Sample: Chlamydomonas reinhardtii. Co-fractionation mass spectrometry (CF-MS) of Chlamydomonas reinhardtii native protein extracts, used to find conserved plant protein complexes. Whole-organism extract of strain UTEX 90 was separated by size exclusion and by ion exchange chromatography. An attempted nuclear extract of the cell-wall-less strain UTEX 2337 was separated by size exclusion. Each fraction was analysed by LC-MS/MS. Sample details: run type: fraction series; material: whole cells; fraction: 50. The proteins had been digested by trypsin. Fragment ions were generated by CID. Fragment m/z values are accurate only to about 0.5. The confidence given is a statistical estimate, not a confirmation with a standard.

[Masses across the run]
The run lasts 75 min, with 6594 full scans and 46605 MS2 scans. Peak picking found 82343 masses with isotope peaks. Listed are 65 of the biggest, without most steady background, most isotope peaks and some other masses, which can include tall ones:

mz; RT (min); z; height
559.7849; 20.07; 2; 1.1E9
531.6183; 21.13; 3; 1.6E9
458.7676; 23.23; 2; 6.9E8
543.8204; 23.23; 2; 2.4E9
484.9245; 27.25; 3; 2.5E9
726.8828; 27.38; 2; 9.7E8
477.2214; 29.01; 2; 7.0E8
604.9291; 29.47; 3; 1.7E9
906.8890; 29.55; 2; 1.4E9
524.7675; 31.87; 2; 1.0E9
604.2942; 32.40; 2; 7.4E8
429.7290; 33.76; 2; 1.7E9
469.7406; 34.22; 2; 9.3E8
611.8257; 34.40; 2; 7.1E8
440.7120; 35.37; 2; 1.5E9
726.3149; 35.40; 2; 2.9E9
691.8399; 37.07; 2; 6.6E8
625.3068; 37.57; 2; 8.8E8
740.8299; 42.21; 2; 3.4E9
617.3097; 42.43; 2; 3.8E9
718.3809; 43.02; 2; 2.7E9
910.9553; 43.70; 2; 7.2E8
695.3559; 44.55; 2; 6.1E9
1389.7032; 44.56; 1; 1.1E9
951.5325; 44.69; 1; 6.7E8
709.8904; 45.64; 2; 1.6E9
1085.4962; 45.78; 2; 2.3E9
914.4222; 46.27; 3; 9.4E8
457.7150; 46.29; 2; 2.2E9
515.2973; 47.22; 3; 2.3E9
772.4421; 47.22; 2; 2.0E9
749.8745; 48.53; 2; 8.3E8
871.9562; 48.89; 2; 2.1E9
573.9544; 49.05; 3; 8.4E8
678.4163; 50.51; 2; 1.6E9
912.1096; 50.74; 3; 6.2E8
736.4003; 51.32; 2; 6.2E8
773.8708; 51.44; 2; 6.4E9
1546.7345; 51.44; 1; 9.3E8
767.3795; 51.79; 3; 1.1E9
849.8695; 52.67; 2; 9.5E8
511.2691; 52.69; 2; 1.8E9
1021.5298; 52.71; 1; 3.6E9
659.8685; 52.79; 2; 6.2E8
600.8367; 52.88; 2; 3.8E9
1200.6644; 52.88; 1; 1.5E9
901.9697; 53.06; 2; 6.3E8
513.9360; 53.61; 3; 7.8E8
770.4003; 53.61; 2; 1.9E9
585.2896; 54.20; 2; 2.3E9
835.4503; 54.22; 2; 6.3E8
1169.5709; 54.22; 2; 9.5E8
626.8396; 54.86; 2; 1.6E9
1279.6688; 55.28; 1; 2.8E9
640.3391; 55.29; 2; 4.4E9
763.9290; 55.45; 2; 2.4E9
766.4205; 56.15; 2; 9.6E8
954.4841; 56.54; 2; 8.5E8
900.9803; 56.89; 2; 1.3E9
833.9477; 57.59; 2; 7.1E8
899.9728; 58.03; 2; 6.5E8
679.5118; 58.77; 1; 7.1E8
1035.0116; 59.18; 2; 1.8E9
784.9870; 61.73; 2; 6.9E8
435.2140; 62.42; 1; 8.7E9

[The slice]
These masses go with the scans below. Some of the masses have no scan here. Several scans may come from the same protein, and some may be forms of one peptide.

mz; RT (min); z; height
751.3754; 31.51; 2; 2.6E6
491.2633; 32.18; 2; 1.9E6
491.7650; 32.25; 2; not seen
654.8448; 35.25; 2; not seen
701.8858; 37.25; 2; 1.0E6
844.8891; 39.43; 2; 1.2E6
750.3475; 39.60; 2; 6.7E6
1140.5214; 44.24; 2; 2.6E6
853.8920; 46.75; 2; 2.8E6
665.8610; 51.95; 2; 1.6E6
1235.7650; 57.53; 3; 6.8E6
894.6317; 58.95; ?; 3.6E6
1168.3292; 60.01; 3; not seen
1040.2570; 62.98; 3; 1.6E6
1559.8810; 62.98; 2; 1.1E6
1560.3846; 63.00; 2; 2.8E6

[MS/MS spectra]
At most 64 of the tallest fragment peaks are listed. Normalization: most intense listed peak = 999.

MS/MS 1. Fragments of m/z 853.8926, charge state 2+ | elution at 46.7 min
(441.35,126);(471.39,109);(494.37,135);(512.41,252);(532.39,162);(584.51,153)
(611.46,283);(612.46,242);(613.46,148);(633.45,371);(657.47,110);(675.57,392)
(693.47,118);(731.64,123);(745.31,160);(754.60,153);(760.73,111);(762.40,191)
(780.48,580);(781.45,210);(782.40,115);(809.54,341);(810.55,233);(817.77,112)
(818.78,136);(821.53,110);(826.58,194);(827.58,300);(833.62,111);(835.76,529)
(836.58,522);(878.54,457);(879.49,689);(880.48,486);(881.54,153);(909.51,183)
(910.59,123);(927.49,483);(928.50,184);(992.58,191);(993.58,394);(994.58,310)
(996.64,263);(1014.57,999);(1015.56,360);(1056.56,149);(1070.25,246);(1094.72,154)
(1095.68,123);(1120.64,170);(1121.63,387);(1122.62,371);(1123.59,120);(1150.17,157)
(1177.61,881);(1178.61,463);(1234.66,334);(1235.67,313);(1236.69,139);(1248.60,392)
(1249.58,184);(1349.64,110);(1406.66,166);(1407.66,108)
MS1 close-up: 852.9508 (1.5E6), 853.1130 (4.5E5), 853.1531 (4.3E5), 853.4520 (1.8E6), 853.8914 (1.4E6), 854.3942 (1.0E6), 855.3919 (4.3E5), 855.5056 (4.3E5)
Peak annotations:
* 532.39 = y5
* 633.45 = y6 +T
* 927.49 = y8 +FF
* 1014.57 = y9 +S
* 1177.61 = y10 +Y
* 1248.60 = y11 +A
* 1349.64 = y12 +T
* 675.57 = y12++
* 1406.66 = y13 +G
* 754.60 = y14++ +T
* 693.47 = b8
* 441.35 = b6-H2O
* 512.41 = b7-H2O
* 1056.56 = b11-H2O
* 762.40 = b9-H2O or y7-H2O
* 780.48 = y7 or b9
* 909.51 = b10-H2O or y8-H2O
* 928.50 = y8 13C
* 1015.56 = y9 13C
* 1178.61 = y10 13C
* 1249.58 = y11 13C
* 1407.66 = y13 13C
Top hit: AGATGTAYSFFTNGDAR
Estimated probability: 99%

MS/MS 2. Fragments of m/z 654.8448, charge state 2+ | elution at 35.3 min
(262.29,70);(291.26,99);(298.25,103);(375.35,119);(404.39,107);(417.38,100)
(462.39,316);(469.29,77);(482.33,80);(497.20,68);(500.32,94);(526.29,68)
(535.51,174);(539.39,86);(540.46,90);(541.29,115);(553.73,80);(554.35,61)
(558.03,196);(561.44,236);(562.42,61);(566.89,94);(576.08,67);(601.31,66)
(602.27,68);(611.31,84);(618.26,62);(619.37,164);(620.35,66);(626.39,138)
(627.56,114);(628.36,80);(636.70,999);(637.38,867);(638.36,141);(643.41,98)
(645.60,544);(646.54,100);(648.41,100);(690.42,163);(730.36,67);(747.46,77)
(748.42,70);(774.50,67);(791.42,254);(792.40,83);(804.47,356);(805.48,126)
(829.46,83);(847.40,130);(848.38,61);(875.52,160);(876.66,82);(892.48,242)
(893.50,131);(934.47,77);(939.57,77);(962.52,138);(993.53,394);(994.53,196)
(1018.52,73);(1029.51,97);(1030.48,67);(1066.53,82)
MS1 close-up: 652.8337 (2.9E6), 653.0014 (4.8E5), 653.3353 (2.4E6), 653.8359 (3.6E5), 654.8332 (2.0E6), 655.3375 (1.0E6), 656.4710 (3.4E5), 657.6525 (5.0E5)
Peak annotations:
* 291.26 = y3 +SGK
* 404.39 = y4 +I
* 648.41 = y6 +LM
* 747.46 = y7 +V
* 804.47 = y8 +G
* 875.52 = y9 +A
* 962.52 = y10 +S
* 619.37 = y13++ +SST
* 774.50 = b9
* 1018.52 = b11 +MI
* 730.36 = y7-NH3
* 643.41 = b8-H2O
* 645.60 = precursor-H2O++
* 805.48 = y8 13C
* 876.66 = y9 13C
Top hit: ASSTSAGVLMISGK
Estimated probability: 99%

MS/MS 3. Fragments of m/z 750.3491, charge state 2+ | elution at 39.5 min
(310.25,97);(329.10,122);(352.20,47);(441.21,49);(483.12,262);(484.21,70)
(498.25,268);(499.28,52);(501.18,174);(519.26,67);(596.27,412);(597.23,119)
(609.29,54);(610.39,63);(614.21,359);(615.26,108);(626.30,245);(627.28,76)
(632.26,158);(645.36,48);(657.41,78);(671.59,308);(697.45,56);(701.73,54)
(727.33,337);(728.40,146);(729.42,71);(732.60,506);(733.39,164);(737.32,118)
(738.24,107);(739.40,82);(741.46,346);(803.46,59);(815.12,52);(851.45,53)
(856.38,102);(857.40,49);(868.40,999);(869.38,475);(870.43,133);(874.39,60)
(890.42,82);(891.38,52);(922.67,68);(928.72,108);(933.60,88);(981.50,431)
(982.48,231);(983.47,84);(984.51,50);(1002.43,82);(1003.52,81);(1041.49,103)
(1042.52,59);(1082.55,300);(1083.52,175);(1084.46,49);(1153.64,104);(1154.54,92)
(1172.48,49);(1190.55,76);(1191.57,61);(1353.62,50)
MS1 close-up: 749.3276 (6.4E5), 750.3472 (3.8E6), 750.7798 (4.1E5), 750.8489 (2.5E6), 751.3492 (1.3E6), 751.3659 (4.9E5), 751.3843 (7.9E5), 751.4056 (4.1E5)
Peak annotations:
* 310.25 = y2 +YK
* 441.21 = y3 +M
* 498.25 = y4 +G
* 626.30 = y5 +Q
* 868.40 = y7 +IE
* 981.50 = y8 +I
* 1082.55 = y9 +T
* 1153.64 = y10 +A
* 657.41 = y11++ +C[Carbamidomethyl]
* 519.26 = b5
* 632.26 = b6 +I
* 874.39 = b8 +IE
* 1002.43 = b9 +Q
* 1190.55 = b11 +GM
* 609.29 = y5-NH3
* 737.32 = y6-H2O
* 851.45 = y7-NH3
* 329.10 = b3-H2O
* 501.18 = b5-H2O
* 614.21 = b6-H2O
* 727.33 = b7-H2O
* 856.38 = b8-H2O
* 1041.49 = b10-H2O
* 1172.48 = b11-H2O
* 741.46 = precursor-H2O++
* 499.28 = y4 13C
* 615.26 = b6-H2O 13C
* 627.28 = y5 13C
* 728.40 = b7-H2O 13C
* 869.38 = y7 13C
* 982.48 = y8 13C
* 1083.52 = y9 13C
* 1154.54 = y10 13C
* 1191.57 = b11 13C
Top hit: EGC[Carbamidomethyl]ATIIEQGMYK
Estimated probability: 99%

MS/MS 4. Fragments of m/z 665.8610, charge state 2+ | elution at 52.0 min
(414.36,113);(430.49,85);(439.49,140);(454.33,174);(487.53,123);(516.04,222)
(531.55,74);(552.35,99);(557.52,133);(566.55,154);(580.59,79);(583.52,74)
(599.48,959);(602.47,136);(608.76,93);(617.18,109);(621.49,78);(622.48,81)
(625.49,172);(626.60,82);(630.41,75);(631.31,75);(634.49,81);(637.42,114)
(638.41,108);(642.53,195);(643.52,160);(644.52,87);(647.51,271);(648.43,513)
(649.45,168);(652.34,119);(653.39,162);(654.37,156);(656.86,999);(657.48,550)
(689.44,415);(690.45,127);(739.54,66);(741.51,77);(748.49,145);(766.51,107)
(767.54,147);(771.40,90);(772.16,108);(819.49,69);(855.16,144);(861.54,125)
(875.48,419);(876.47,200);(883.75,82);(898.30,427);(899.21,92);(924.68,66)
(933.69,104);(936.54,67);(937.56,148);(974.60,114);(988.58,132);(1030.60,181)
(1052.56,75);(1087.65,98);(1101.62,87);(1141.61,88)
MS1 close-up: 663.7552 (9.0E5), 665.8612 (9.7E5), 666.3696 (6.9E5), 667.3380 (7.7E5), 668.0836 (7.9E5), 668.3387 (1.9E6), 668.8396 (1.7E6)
Peak annotations:
* 430.49 = y3 +WPK
* 531.55 = y4 +T
* 602.47 = y5 +A
* 689.44 = y6 +S
* 875.48 = y7 +W
* 988.58 = y8 +L
* 1101.62 = y9 +L
* 642.53 = b5
* 1087.65 = b9
* 625.49 = b5-NH3
* 656.86 = precursor-H2O++
* 626.60 = b5-NH3 13C
* 690.45 = y6 13C
* 876.47 = y7 13C
Top hit: QTLLWSATWPK
Estimated probability: 99%

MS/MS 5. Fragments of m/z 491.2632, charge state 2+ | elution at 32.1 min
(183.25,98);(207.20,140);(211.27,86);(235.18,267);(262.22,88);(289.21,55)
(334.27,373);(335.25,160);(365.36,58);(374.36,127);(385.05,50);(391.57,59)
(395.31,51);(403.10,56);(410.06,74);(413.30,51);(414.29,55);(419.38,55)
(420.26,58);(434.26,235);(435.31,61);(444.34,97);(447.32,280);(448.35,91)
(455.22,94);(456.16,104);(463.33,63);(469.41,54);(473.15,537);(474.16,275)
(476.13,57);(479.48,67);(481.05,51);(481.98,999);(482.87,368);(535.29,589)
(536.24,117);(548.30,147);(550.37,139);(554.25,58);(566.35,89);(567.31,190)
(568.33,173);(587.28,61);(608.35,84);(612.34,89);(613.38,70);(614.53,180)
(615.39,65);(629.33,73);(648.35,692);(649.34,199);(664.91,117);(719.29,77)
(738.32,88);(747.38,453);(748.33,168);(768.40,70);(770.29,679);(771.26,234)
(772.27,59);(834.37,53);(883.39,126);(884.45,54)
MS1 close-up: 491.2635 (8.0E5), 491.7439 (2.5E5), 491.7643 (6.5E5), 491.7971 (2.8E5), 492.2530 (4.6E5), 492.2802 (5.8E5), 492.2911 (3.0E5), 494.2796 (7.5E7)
Peak annotations:
* 434.26 = y3 +VC[Carbamidomethyl]R
* 535.29 = y4 +T
* 648.35 = y5 +L
* 747.38 = y6 +V
* 374.36 = y6++
* 235.18 = b2 +AY
* 334.27 = b3 +V
* 447.32 = b4 +L
* 548.30 = b5 +T
* 629.33 = b6-H2O
* 207.20 = a2
* 419.38 = a4
* 481.98 = precursor-H2O++
* 435.31 = y3 13C
* 448.35 = b4 13C
* 536.24 = y4 13C
* 649.34 = y5 13C
* 748.33 = y6 13C
Top hit: AYVLTVC[Carbamidomethyl]R
Estimated probability: 99%

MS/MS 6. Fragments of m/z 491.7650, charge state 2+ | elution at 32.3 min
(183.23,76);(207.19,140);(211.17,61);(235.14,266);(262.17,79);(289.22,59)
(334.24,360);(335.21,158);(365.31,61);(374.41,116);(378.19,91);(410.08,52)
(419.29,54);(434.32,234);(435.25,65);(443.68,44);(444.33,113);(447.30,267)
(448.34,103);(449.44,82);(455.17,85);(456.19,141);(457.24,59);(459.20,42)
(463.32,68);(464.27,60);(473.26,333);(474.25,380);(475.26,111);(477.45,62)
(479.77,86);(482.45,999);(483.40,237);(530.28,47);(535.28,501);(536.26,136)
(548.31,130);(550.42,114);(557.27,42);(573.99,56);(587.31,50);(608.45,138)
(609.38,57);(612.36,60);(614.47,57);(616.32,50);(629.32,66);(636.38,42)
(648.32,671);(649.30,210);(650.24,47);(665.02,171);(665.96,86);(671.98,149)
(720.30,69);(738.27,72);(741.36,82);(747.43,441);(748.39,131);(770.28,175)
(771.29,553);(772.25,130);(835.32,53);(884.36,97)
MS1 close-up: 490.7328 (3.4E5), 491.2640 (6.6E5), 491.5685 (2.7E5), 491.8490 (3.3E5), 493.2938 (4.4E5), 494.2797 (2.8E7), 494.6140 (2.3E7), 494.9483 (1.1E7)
Peak annotations:
* 335.21 = y2 +C[Carbamidomethyl]R
* 434.32 = y3 +V
* 535.28 = y4 +T
* 648.32 = y5 +L
* 747.43 = y6 +V
* 374.41 = y6++
* 235.14 = b2 +AY
* 334.24 = b3 +V
* 447.30 = b4 +L
* 548.31 = b5 +T
* 530.28 = b5-H2O
* 629.32 = b6-H2O
* 207.19 = a2
* 419.29 = a4
* 482.45 = precursor-H2O++
* 435.25 = y3 13C
* 448.34 = b4 13C
* 536.26 = y4 13C
* 649.30 = y5 13C
* 748.39 = y6 13C
Top hit: AYVLTVC[Carbamidomethyl]R isolated at M+1
Estimated probability: 99%

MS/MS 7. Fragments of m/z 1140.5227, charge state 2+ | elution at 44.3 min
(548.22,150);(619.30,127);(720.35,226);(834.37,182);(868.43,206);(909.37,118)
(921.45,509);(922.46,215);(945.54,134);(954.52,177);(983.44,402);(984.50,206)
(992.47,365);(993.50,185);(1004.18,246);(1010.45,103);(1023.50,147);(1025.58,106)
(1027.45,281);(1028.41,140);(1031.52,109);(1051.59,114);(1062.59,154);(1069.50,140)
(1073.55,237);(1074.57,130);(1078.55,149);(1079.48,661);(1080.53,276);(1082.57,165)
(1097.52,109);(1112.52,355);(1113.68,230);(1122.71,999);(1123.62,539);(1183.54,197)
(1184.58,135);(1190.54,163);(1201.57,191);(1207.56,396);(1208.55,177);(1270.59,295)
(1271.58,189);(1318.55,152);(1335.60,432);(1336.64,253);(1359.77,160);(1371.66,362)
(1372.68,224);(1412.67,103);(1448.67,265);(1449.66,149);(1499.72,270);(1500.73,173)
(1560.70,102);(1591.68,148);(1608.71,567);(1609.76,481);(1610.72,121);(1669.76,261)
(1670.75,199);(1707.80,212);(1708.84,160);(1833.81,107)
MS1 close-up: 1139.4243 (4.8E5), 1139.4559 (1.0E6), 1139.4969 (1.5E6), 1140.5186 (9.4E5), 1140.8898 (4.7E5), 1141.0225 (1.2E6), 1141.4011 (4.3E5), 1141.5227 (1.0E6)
Peak annotations:
* 548.22 = y5
* 619.30 = y6 +A
* 720.35 = y7 +T
* 834.37 = y8 +N
* 921.45 = y9 +S
* 992.47 = y10 +A
* 1079.48 = y11 +S
* 1207.56 = y12 +Q
* 1335.60 = y13 +Q
* 1448.67 = y14 +L
* 1608.71 = y15 +C[Carbamidomethyl]
* 1707.80 = y16 +V
* 1004.18 = y19++ +IGE
* 945.54 = b8
* 1073.55 = b9 +Q
* 1201.57 = b10 +Q
* 1359.77 = b12 +SA
* 1560.70 = b14 +SN
* 1190.54 = y12-NH3
* 1318.55 = y13-NH3
* 1591.68 = y15-NH3
* 1183.54 = b10-H2O
* 1270.59 = b11-H2O
* 922.46 = y9 13C
* 993.50 = y10 13C
* 1074.57 = b9 13C
* 1080.53 = y11 13C
* 1208.55 = y12 13C
* 1336.64 = y13 13C
* 1449.66 = y14 13C
* 1609.76 = y15 13C
* 1708.84 = y16 13C
Top hit: LC[Carbamidomethyl]IGEVC[Carbamidomethyl]LQQSASNTANSDGR
Estimated probability: 99%

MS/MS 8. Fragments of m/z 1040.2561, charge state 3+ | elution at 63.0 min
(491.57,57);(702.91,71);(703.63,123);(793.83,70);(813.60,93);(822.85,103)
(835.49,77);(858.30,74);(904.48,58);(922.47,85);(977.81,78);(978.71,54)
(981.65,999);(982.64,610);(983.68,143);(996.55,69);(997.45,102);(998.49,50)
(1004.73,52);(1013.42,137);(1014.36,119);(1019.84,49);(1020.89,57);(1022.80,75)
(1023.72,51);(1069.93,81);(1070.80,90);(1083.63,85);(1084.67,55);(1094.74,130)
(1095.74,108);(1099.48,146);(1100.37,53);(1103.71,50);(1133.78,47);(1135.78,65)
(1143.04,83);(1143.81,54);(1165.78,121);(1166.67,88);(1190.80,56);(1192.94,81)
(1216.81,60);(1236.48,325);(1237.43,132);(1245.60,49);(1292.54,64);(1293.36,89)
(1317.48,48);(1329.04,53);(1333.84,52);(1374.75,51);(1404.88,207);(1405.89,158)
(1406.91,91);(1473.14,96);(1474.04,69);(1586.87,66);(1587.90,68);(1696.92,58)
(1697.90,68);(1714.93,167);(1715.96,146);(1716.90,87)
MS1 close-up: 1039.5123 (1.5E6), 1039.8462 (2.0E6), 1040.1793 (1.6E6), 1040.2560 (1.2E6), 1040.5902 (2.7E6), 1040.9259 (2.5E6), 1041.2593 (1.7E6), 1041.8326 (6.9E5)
Peak annotations:
* 813.60 = y8
* 981.65 = y10 +PA
* 491.57 = y10++
* 1094.74 = y11 +L
* 1165.78 = y12 +A
* 1404.88 = y15 +PAA
* 702.91 = y15++
* 1099.48 = y23++
* 1143.04 = y24++ +S
* 835.49 = b8
* 922.47 = b9 +S
* 1245.60 = b12 +PLL
* 1374.75 = b13 +E
* 1586.87 = b15 +LV
* 822.85 = b16++ +G
* 1714.93 = b17 +A
* 977.81 = b20++ +PAA
* 1013.42 = b21++ +A
* 1069.93 = b22++ +L
* 1473.14 = b31++
* 1133.78 = y24-H2O++
* 904.48 = b9-H2O
* 1696.92 = b17-H2O
* 982.64 = y10 13C
* 1095.74 = y11 13C
* 1166.67 = y12 13C
* 1405.89 = y15 13C
* 1587.90 = b15 13C
* 1697.90 = b17-H2O 13C
* 1715.96 = b17 13C
Top hit: LYSLESAASPLLELVGAPAAALPAGGVLAQIR
Estimated probability: 90%

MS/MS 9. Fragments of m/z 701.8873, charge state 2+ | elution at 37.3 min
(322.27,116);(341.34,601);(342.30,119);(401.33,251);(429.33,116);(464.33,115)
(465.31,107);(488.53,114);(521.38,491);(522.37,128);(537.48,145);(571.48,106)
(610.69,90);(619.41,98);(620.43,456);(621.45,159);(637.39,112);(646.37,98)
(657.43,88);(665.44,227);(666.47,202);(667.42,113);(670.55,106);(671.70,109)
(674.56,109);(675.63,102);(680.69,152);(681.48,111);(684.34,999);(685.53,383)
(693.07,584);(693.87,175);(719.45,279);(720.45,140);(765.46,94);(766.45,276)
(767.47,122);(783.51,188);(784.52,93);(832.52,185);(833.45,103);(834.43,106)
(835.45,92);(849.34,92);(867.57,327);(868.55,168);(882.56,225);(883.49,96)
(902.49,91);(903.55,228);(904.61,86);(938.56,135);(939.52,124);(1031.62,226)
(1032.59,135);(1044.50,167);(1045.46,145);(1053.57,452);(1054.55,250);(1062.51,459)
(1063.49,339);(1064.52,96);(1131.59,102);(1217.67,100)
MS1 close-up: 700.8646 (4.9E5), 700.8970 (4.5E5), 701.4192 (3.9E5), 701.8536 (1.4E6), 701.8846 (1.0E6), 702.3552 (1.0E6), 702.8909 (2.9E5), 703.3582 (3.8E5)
Peak annotations:
* 464.33 = y4
* 521.38 = y5 +G
* 620.43 = y6 +V
* 719.45 = y7 +V
* 832.52 = y8 +L
* 903.55 = y9 +A
* 1031.62 = y10 +Q
* 1217.67 = y12 +SV
* 684.34 = b7
* 783.51 = b8 +V
* 882.56 = b9 +V
* 765.46 = b8-H2O
* 766.45 = b8-NH3
* 693.07 = precursor-H2O++
* 522.37 = y5 13C
* 621.45 = y6 13C
* 685.53 = b7 13C
* 720.45 = y7 13C
* 767.47 = b8-NH3 13C
* 784.52 = b8 13C
* 833.45 = y8 13C
* 883.49 = b9 13C
* 904.61 = y9 13C
* 1032.59 = y10 13C
Top hit: GQSVQALVVGTTSR
Estimated probability: 99%

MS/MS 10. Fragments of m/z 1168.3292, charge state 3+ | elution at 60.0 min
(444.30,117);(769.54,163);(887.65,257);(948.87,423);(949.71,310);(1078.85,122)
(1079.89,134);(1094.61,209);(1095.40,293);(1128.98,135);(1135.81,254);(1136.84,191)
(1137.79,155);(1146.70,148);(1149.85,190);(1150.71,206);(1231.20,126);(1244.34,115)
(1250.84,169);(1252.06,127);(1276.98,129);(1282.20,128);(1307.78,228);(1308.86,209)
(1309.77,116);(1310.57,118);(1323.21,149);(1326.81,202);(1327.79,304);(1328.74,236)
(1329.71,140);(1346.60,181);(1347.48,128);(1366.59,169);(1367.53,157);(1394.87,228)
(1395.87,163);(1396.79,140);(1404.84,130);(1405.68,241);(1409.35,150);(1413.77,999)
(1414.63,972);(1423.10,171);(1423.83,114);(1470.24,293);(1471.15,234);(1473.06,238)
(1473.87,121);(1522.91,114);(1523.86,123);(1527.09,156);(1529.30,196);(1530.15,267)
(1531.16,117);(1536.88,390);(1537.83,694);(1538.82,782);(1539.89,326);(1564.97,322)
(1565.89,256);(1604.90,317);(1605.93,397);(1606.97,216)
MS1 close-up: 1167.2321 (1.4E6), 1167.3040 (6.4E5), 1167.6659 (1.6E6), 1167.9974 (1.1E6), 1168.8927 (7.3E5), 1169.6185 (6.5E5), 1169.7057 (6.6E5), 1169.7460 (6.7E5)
Peak annotations:
* 444.30 = y4
* 769.54 = y7 +LVL
* 1078.85 = y10 +PIV
* 1135.81 = y11 +G
* 1250.84 = y12 +D
* 1307.78 = y13 +G
* 1394.87 = y14 +S
* 1522.91 = y15 +Q
* 948.87 = y18++ +PYL
* 1413.77 = y27++
* 1470.24 = y28++ +L
* 1527.09 = y29++ +L
* 1605.93 = b15
* 1473.06 = b28++
* 1529.30 = b29++ +L
* 1564.97 = b30++ +A
* 1150.71 = a11
* 1136.84 = y11 13C
* 1308.86 = y13 13C
* 1395.87 = y14 13C
* 1523.86 = y15 13C
* 1606.97 = b15 13C
Top hit: TLAYLLPAVVHIN[Deamidated]AQPYLQSGDGPIVLVLAPTR isolated at M+2
Estimated probability: 45%
Alternatives: TLAYLLPAVVHINAQ[Deamidated]PYLQSGDGPIVLVLAPTR isolated at M+2, probability 25%; TLAYLLPAVVHINAQPYLQ[Deamidated]SGDGPIVLVLAPTR isolated at M+2, probability 15%

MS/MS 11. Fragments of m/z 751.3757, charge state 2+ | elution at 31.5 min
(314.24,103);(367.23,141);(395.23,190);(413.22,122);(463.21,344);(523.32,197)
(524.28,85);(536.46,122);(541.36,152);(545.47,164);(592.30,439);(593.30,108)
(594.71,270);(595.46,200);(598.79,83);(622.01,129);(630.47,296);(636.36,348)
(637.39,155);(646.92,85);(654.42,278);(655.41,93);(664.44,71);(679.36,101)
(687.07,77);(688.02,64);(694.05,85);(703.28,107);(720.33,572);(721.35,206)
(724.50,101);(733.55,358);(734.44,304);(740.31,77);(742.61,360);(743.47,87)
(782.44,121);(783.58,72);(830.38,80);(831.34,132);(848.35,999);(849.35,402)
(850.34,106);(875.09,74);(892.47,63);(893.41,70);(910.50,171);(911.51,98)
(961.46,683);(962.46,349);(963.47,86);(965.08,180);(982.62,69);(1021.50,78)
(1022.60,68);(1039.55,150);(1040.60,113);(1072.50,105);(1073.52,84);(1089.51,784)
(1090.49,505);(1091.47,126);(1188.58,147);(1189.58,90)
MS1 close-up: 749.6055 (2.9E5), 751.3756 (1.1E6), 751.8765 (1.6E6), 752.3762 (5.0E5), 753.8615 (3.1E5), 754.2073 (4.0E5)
Peak annotations:
* 463.21 = y3 +C[Carbamidomethyl]QR
* 592.30 = y4 +E
* 720.33 = y5 +Q
* 848.35 = y6 +Q
* 961.46 = y7 +I
* 1089.51 = y8 +Q
* 545.47 = y8++
* 1188.58 = y9 +V
* 630.47 = y10++ +A
* 687.07 = y11++ +L
* 314.24 = b3 +ELA
* 413.22 = b4 +V
* 541.36 = b5 +Q
* 654.42 = b6 +I
* 782.44 = b7 +Q
* 910.50 = b8 +Q
* 1039.55 = b9 +E
* 703.28 = y5-NH3
* 830.38 = y6-H2O
* 831.34 = y6-NH3
* 1072.50 = y8-NH3
* 395.23 = b4-H2O
* 523.32 = b5-H2O
* 636.36 = b6-H2O
* 892.47 = b8-H2O
* 893.41 = b8-NH3
* 1021.50 = b9-H2O
* 742.61 = precursor-H2O++
* 593.30 = y4 13C
* 655.41 = b6 13C
* 721.35 = y5 13C
* 783.58 = b7 13C
* 849.35 = y6 13C
* 911.51 = b8 13C
* 962.46 = y7 13C
* 1040.60 = b9 13C
* 1073.52 = y8-NH3 13C
* 1090.49 = y8 13C
* 1189.58 = y9 13C
Top hit: ELAVQIQQEC[Carbamidomethyl]QR
Estimated probability: 99%

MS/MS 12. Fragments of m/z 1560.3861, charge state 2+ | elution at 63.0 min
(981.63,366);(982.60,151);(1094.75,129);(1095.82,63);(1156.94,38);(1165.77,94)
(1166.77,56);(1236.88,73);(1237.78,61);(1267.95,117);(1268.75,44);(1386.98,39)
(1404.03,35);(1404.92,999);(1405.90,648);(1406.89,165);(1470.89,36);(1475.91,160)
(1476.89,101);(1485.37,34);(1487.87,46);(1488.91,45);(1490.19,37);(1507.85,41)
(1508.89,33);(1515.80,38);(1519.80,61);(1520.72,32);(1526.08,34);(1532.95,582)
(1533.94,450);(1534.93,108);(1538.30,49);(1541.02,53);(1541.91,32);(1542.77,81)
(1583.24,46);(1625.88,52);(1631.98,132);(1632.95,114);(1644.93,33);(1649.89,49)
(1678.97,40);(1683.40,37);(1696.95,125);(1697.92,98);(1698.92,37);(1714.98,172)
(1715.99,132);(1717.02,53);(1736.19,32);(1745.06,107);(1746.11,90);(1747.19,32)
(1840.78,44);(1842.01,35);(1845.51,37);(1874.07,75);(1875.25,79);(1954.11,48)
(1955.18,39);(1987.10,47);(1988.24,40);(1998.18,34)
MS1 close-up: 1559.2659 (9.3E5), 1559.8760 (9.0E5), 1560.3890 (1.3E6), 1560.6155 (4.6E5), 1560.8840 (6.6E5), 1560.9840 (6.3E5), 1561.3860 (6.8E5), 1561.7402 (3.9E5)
Peak annotations:
* 981.63 = y10
* 1094.75 = y11 +L
* 1165.77 = y12 +A
* 1236.88 = y13 +A
* 1404.92 = y15 +PA
* 1475.91 = y16 +A
* 1532.95 = y17 +G
* 1631.98 = y18 +V
* 1745.06 = y19 +L
* 1874.07 = y20 +E
* 1487.87 = b14
* 1714.98 = b17 +VGA
* 1954.11 = b20 +PAA
* 1625.88 = b16-H2O
* 1696.95 = b17-H2O
* 982.60 = y10 13C
* 1095.82 = y11 13C
* 1166.77 = y12 13C
* 1237.78 = y13 13C
* 1405.90 = y15 13C
* 1476.89 = y16 13C
* 1488.91 = b14 13C
* 1533.94 = y17 13C
* 1632.95 = y18 13C
* 1697.92 = b17-H2O 13C
* 1715.99 = b17 13C
* 1746.11 = y19 13C
* 1875.25 = y20 13C
* 1955.18 = b20 13C
Top hit: LYSLESAASPLLELVGAPAAALPAGGVLAQIR isolated at M+1
Estimated probability: 90%

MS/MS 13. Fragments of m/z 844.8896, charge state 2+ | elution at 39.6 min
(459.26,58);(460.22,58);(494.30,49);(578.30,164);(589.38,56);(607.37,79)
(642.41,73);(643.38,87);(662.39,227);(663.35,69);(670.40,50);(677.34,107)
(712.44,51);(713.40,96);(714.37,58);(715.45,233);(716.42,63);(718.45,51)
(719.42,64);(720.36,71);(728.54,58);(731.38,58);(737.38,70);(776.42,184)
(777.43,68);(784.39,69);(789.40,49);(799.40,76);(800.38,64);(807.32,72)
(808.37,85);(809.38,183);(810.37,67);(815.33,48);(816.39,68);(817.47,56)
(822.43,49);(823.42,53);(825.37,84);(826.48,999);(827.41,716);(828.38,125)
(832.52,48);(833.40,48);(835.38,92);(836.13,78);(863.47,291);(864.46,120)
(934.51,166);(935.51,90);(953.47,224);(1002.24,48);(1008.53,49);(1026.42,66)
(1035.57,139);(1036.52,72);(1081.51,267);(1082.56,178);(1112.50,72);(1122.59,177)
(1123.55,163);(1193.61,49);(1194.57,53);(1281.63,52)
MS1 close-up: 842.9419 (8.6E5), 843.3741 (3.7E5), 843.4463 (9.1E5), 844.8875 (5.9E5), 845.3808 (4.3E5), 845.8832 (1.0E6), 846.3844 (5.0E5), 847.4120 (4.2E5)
Peak annotations:
* 494.30 = y4
* 662.39 = y6 +PA
* 776.42 = y7 +N
* 863.47 = y8 +S
* 934.51 = y9 +A
* 1035.57 = y10 +T
* 1122.59 = y11 +S
* 1193.61 = y12 +A
* 825.37 = b8
* 1026.42 = b10 +SN
* 1123.55 = b11 +P
* 1194.57 = b12 +A
* 1281.63 = b13 +S
* 807.32 = b8-H2O
* 1008.53 = b10-H2O
* 835.38 = precursor-H2O++
* 663.35 = y6 13C
* 777.43 = y7 13C
* 864.46 = y8 13C
* 935.51 = y9 13C
* 1036.52 = y10 13C
Top hit: MTFDASTASNPASM[Oxidation]IK isolated at M+1
Estimated probability: 99%

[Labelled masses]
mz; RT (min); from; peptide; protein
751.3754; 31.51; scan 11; ELAVQIQQEC[Carbamidomethyl]QR; RNA helicase (A0A2K3E6J3)
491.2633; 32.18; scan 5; AYVLTVC[Carbamidomethyl]R; Pherophorin domain-containing protein (A8I011)
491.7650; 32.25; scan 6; AYVLTVC[Carbamidomethyl]R isolated at M+1; Pherophorin domain-containing protein (A8I011)
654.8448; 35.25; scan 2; ASSTSAGVLMISGK; Pherophorin domain-containing protein (A8I011)
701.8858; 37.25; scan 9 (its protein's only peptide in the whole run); GQSVQALVVGTTSR; Association with the SNF1 complex (ASC) domain-containing protein (A8I0Q1) (rests on one peptide)
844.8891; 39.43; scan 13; MTFDASTASNPASM[Oxidation]IK isolated at M+1; Pherophorin domain-containing protein (A8I011)
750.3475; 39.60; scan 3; EGC[Carbamidomethyl]ATIIEQGMYK; Pherophorin domain-containing protein (A8I011)
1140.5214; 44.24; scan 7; LC[Carbamidomethyl]IGEVC[Carbamidomethyl]LQQSASNTANSDGR; Pherophorin domain-containing protein (A8I011)
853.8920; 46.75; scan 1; AGATGTAYSFFTNGDAR; RNA helicase (A0A2K3E6J3)
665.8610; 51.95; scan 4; QTLLWSATWPK; RNA helicase (A0A2K3E6J3)
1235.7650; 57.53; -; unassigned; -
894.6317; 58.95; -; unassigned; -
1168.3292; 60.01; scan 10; TLAYLLPAVVHIN[Deamidated]AQPYLQSGDGPIVLVLAPTR isolated at M+2 (uncertain); RNA helicase (A0A2K3E6J3)
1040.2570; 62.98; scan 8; LYSLESAASPLLELVGAPAAALPAGGVLAQIR; Pherophorin domain-containing protein (A8I011)
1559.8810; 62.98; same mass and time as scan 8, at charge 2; LYSLESAASPLLELVGAPAAALPAGGVLAQIR; Pherophorin domain-containing protein (A8I011)
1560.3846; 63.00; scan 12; LYSLESAASPLLELVGAPAAALPAGGVLAQIR isolated at M+1; Pherophorin domain-containing protein (A8I011)

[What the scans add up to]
- Scans 1, 4, 10 and 11: 4 peptides of RNA helicase (CHLRE_01g028200v5, A0A2K3E6J3). These scans cover residues 105-149, 234-244 and 664-680 of its 750 residues.
- Scans 2, 3, 5, 6, 7, 8, 12 and 13: 6 peptides of Pherophorin domain-containing protein (CHLRE_10g452250v5, A8I011). These scans cover residues 45-57, 148-155, 213-228, 359-390, 470-490 and 573-586 of its 639 residues.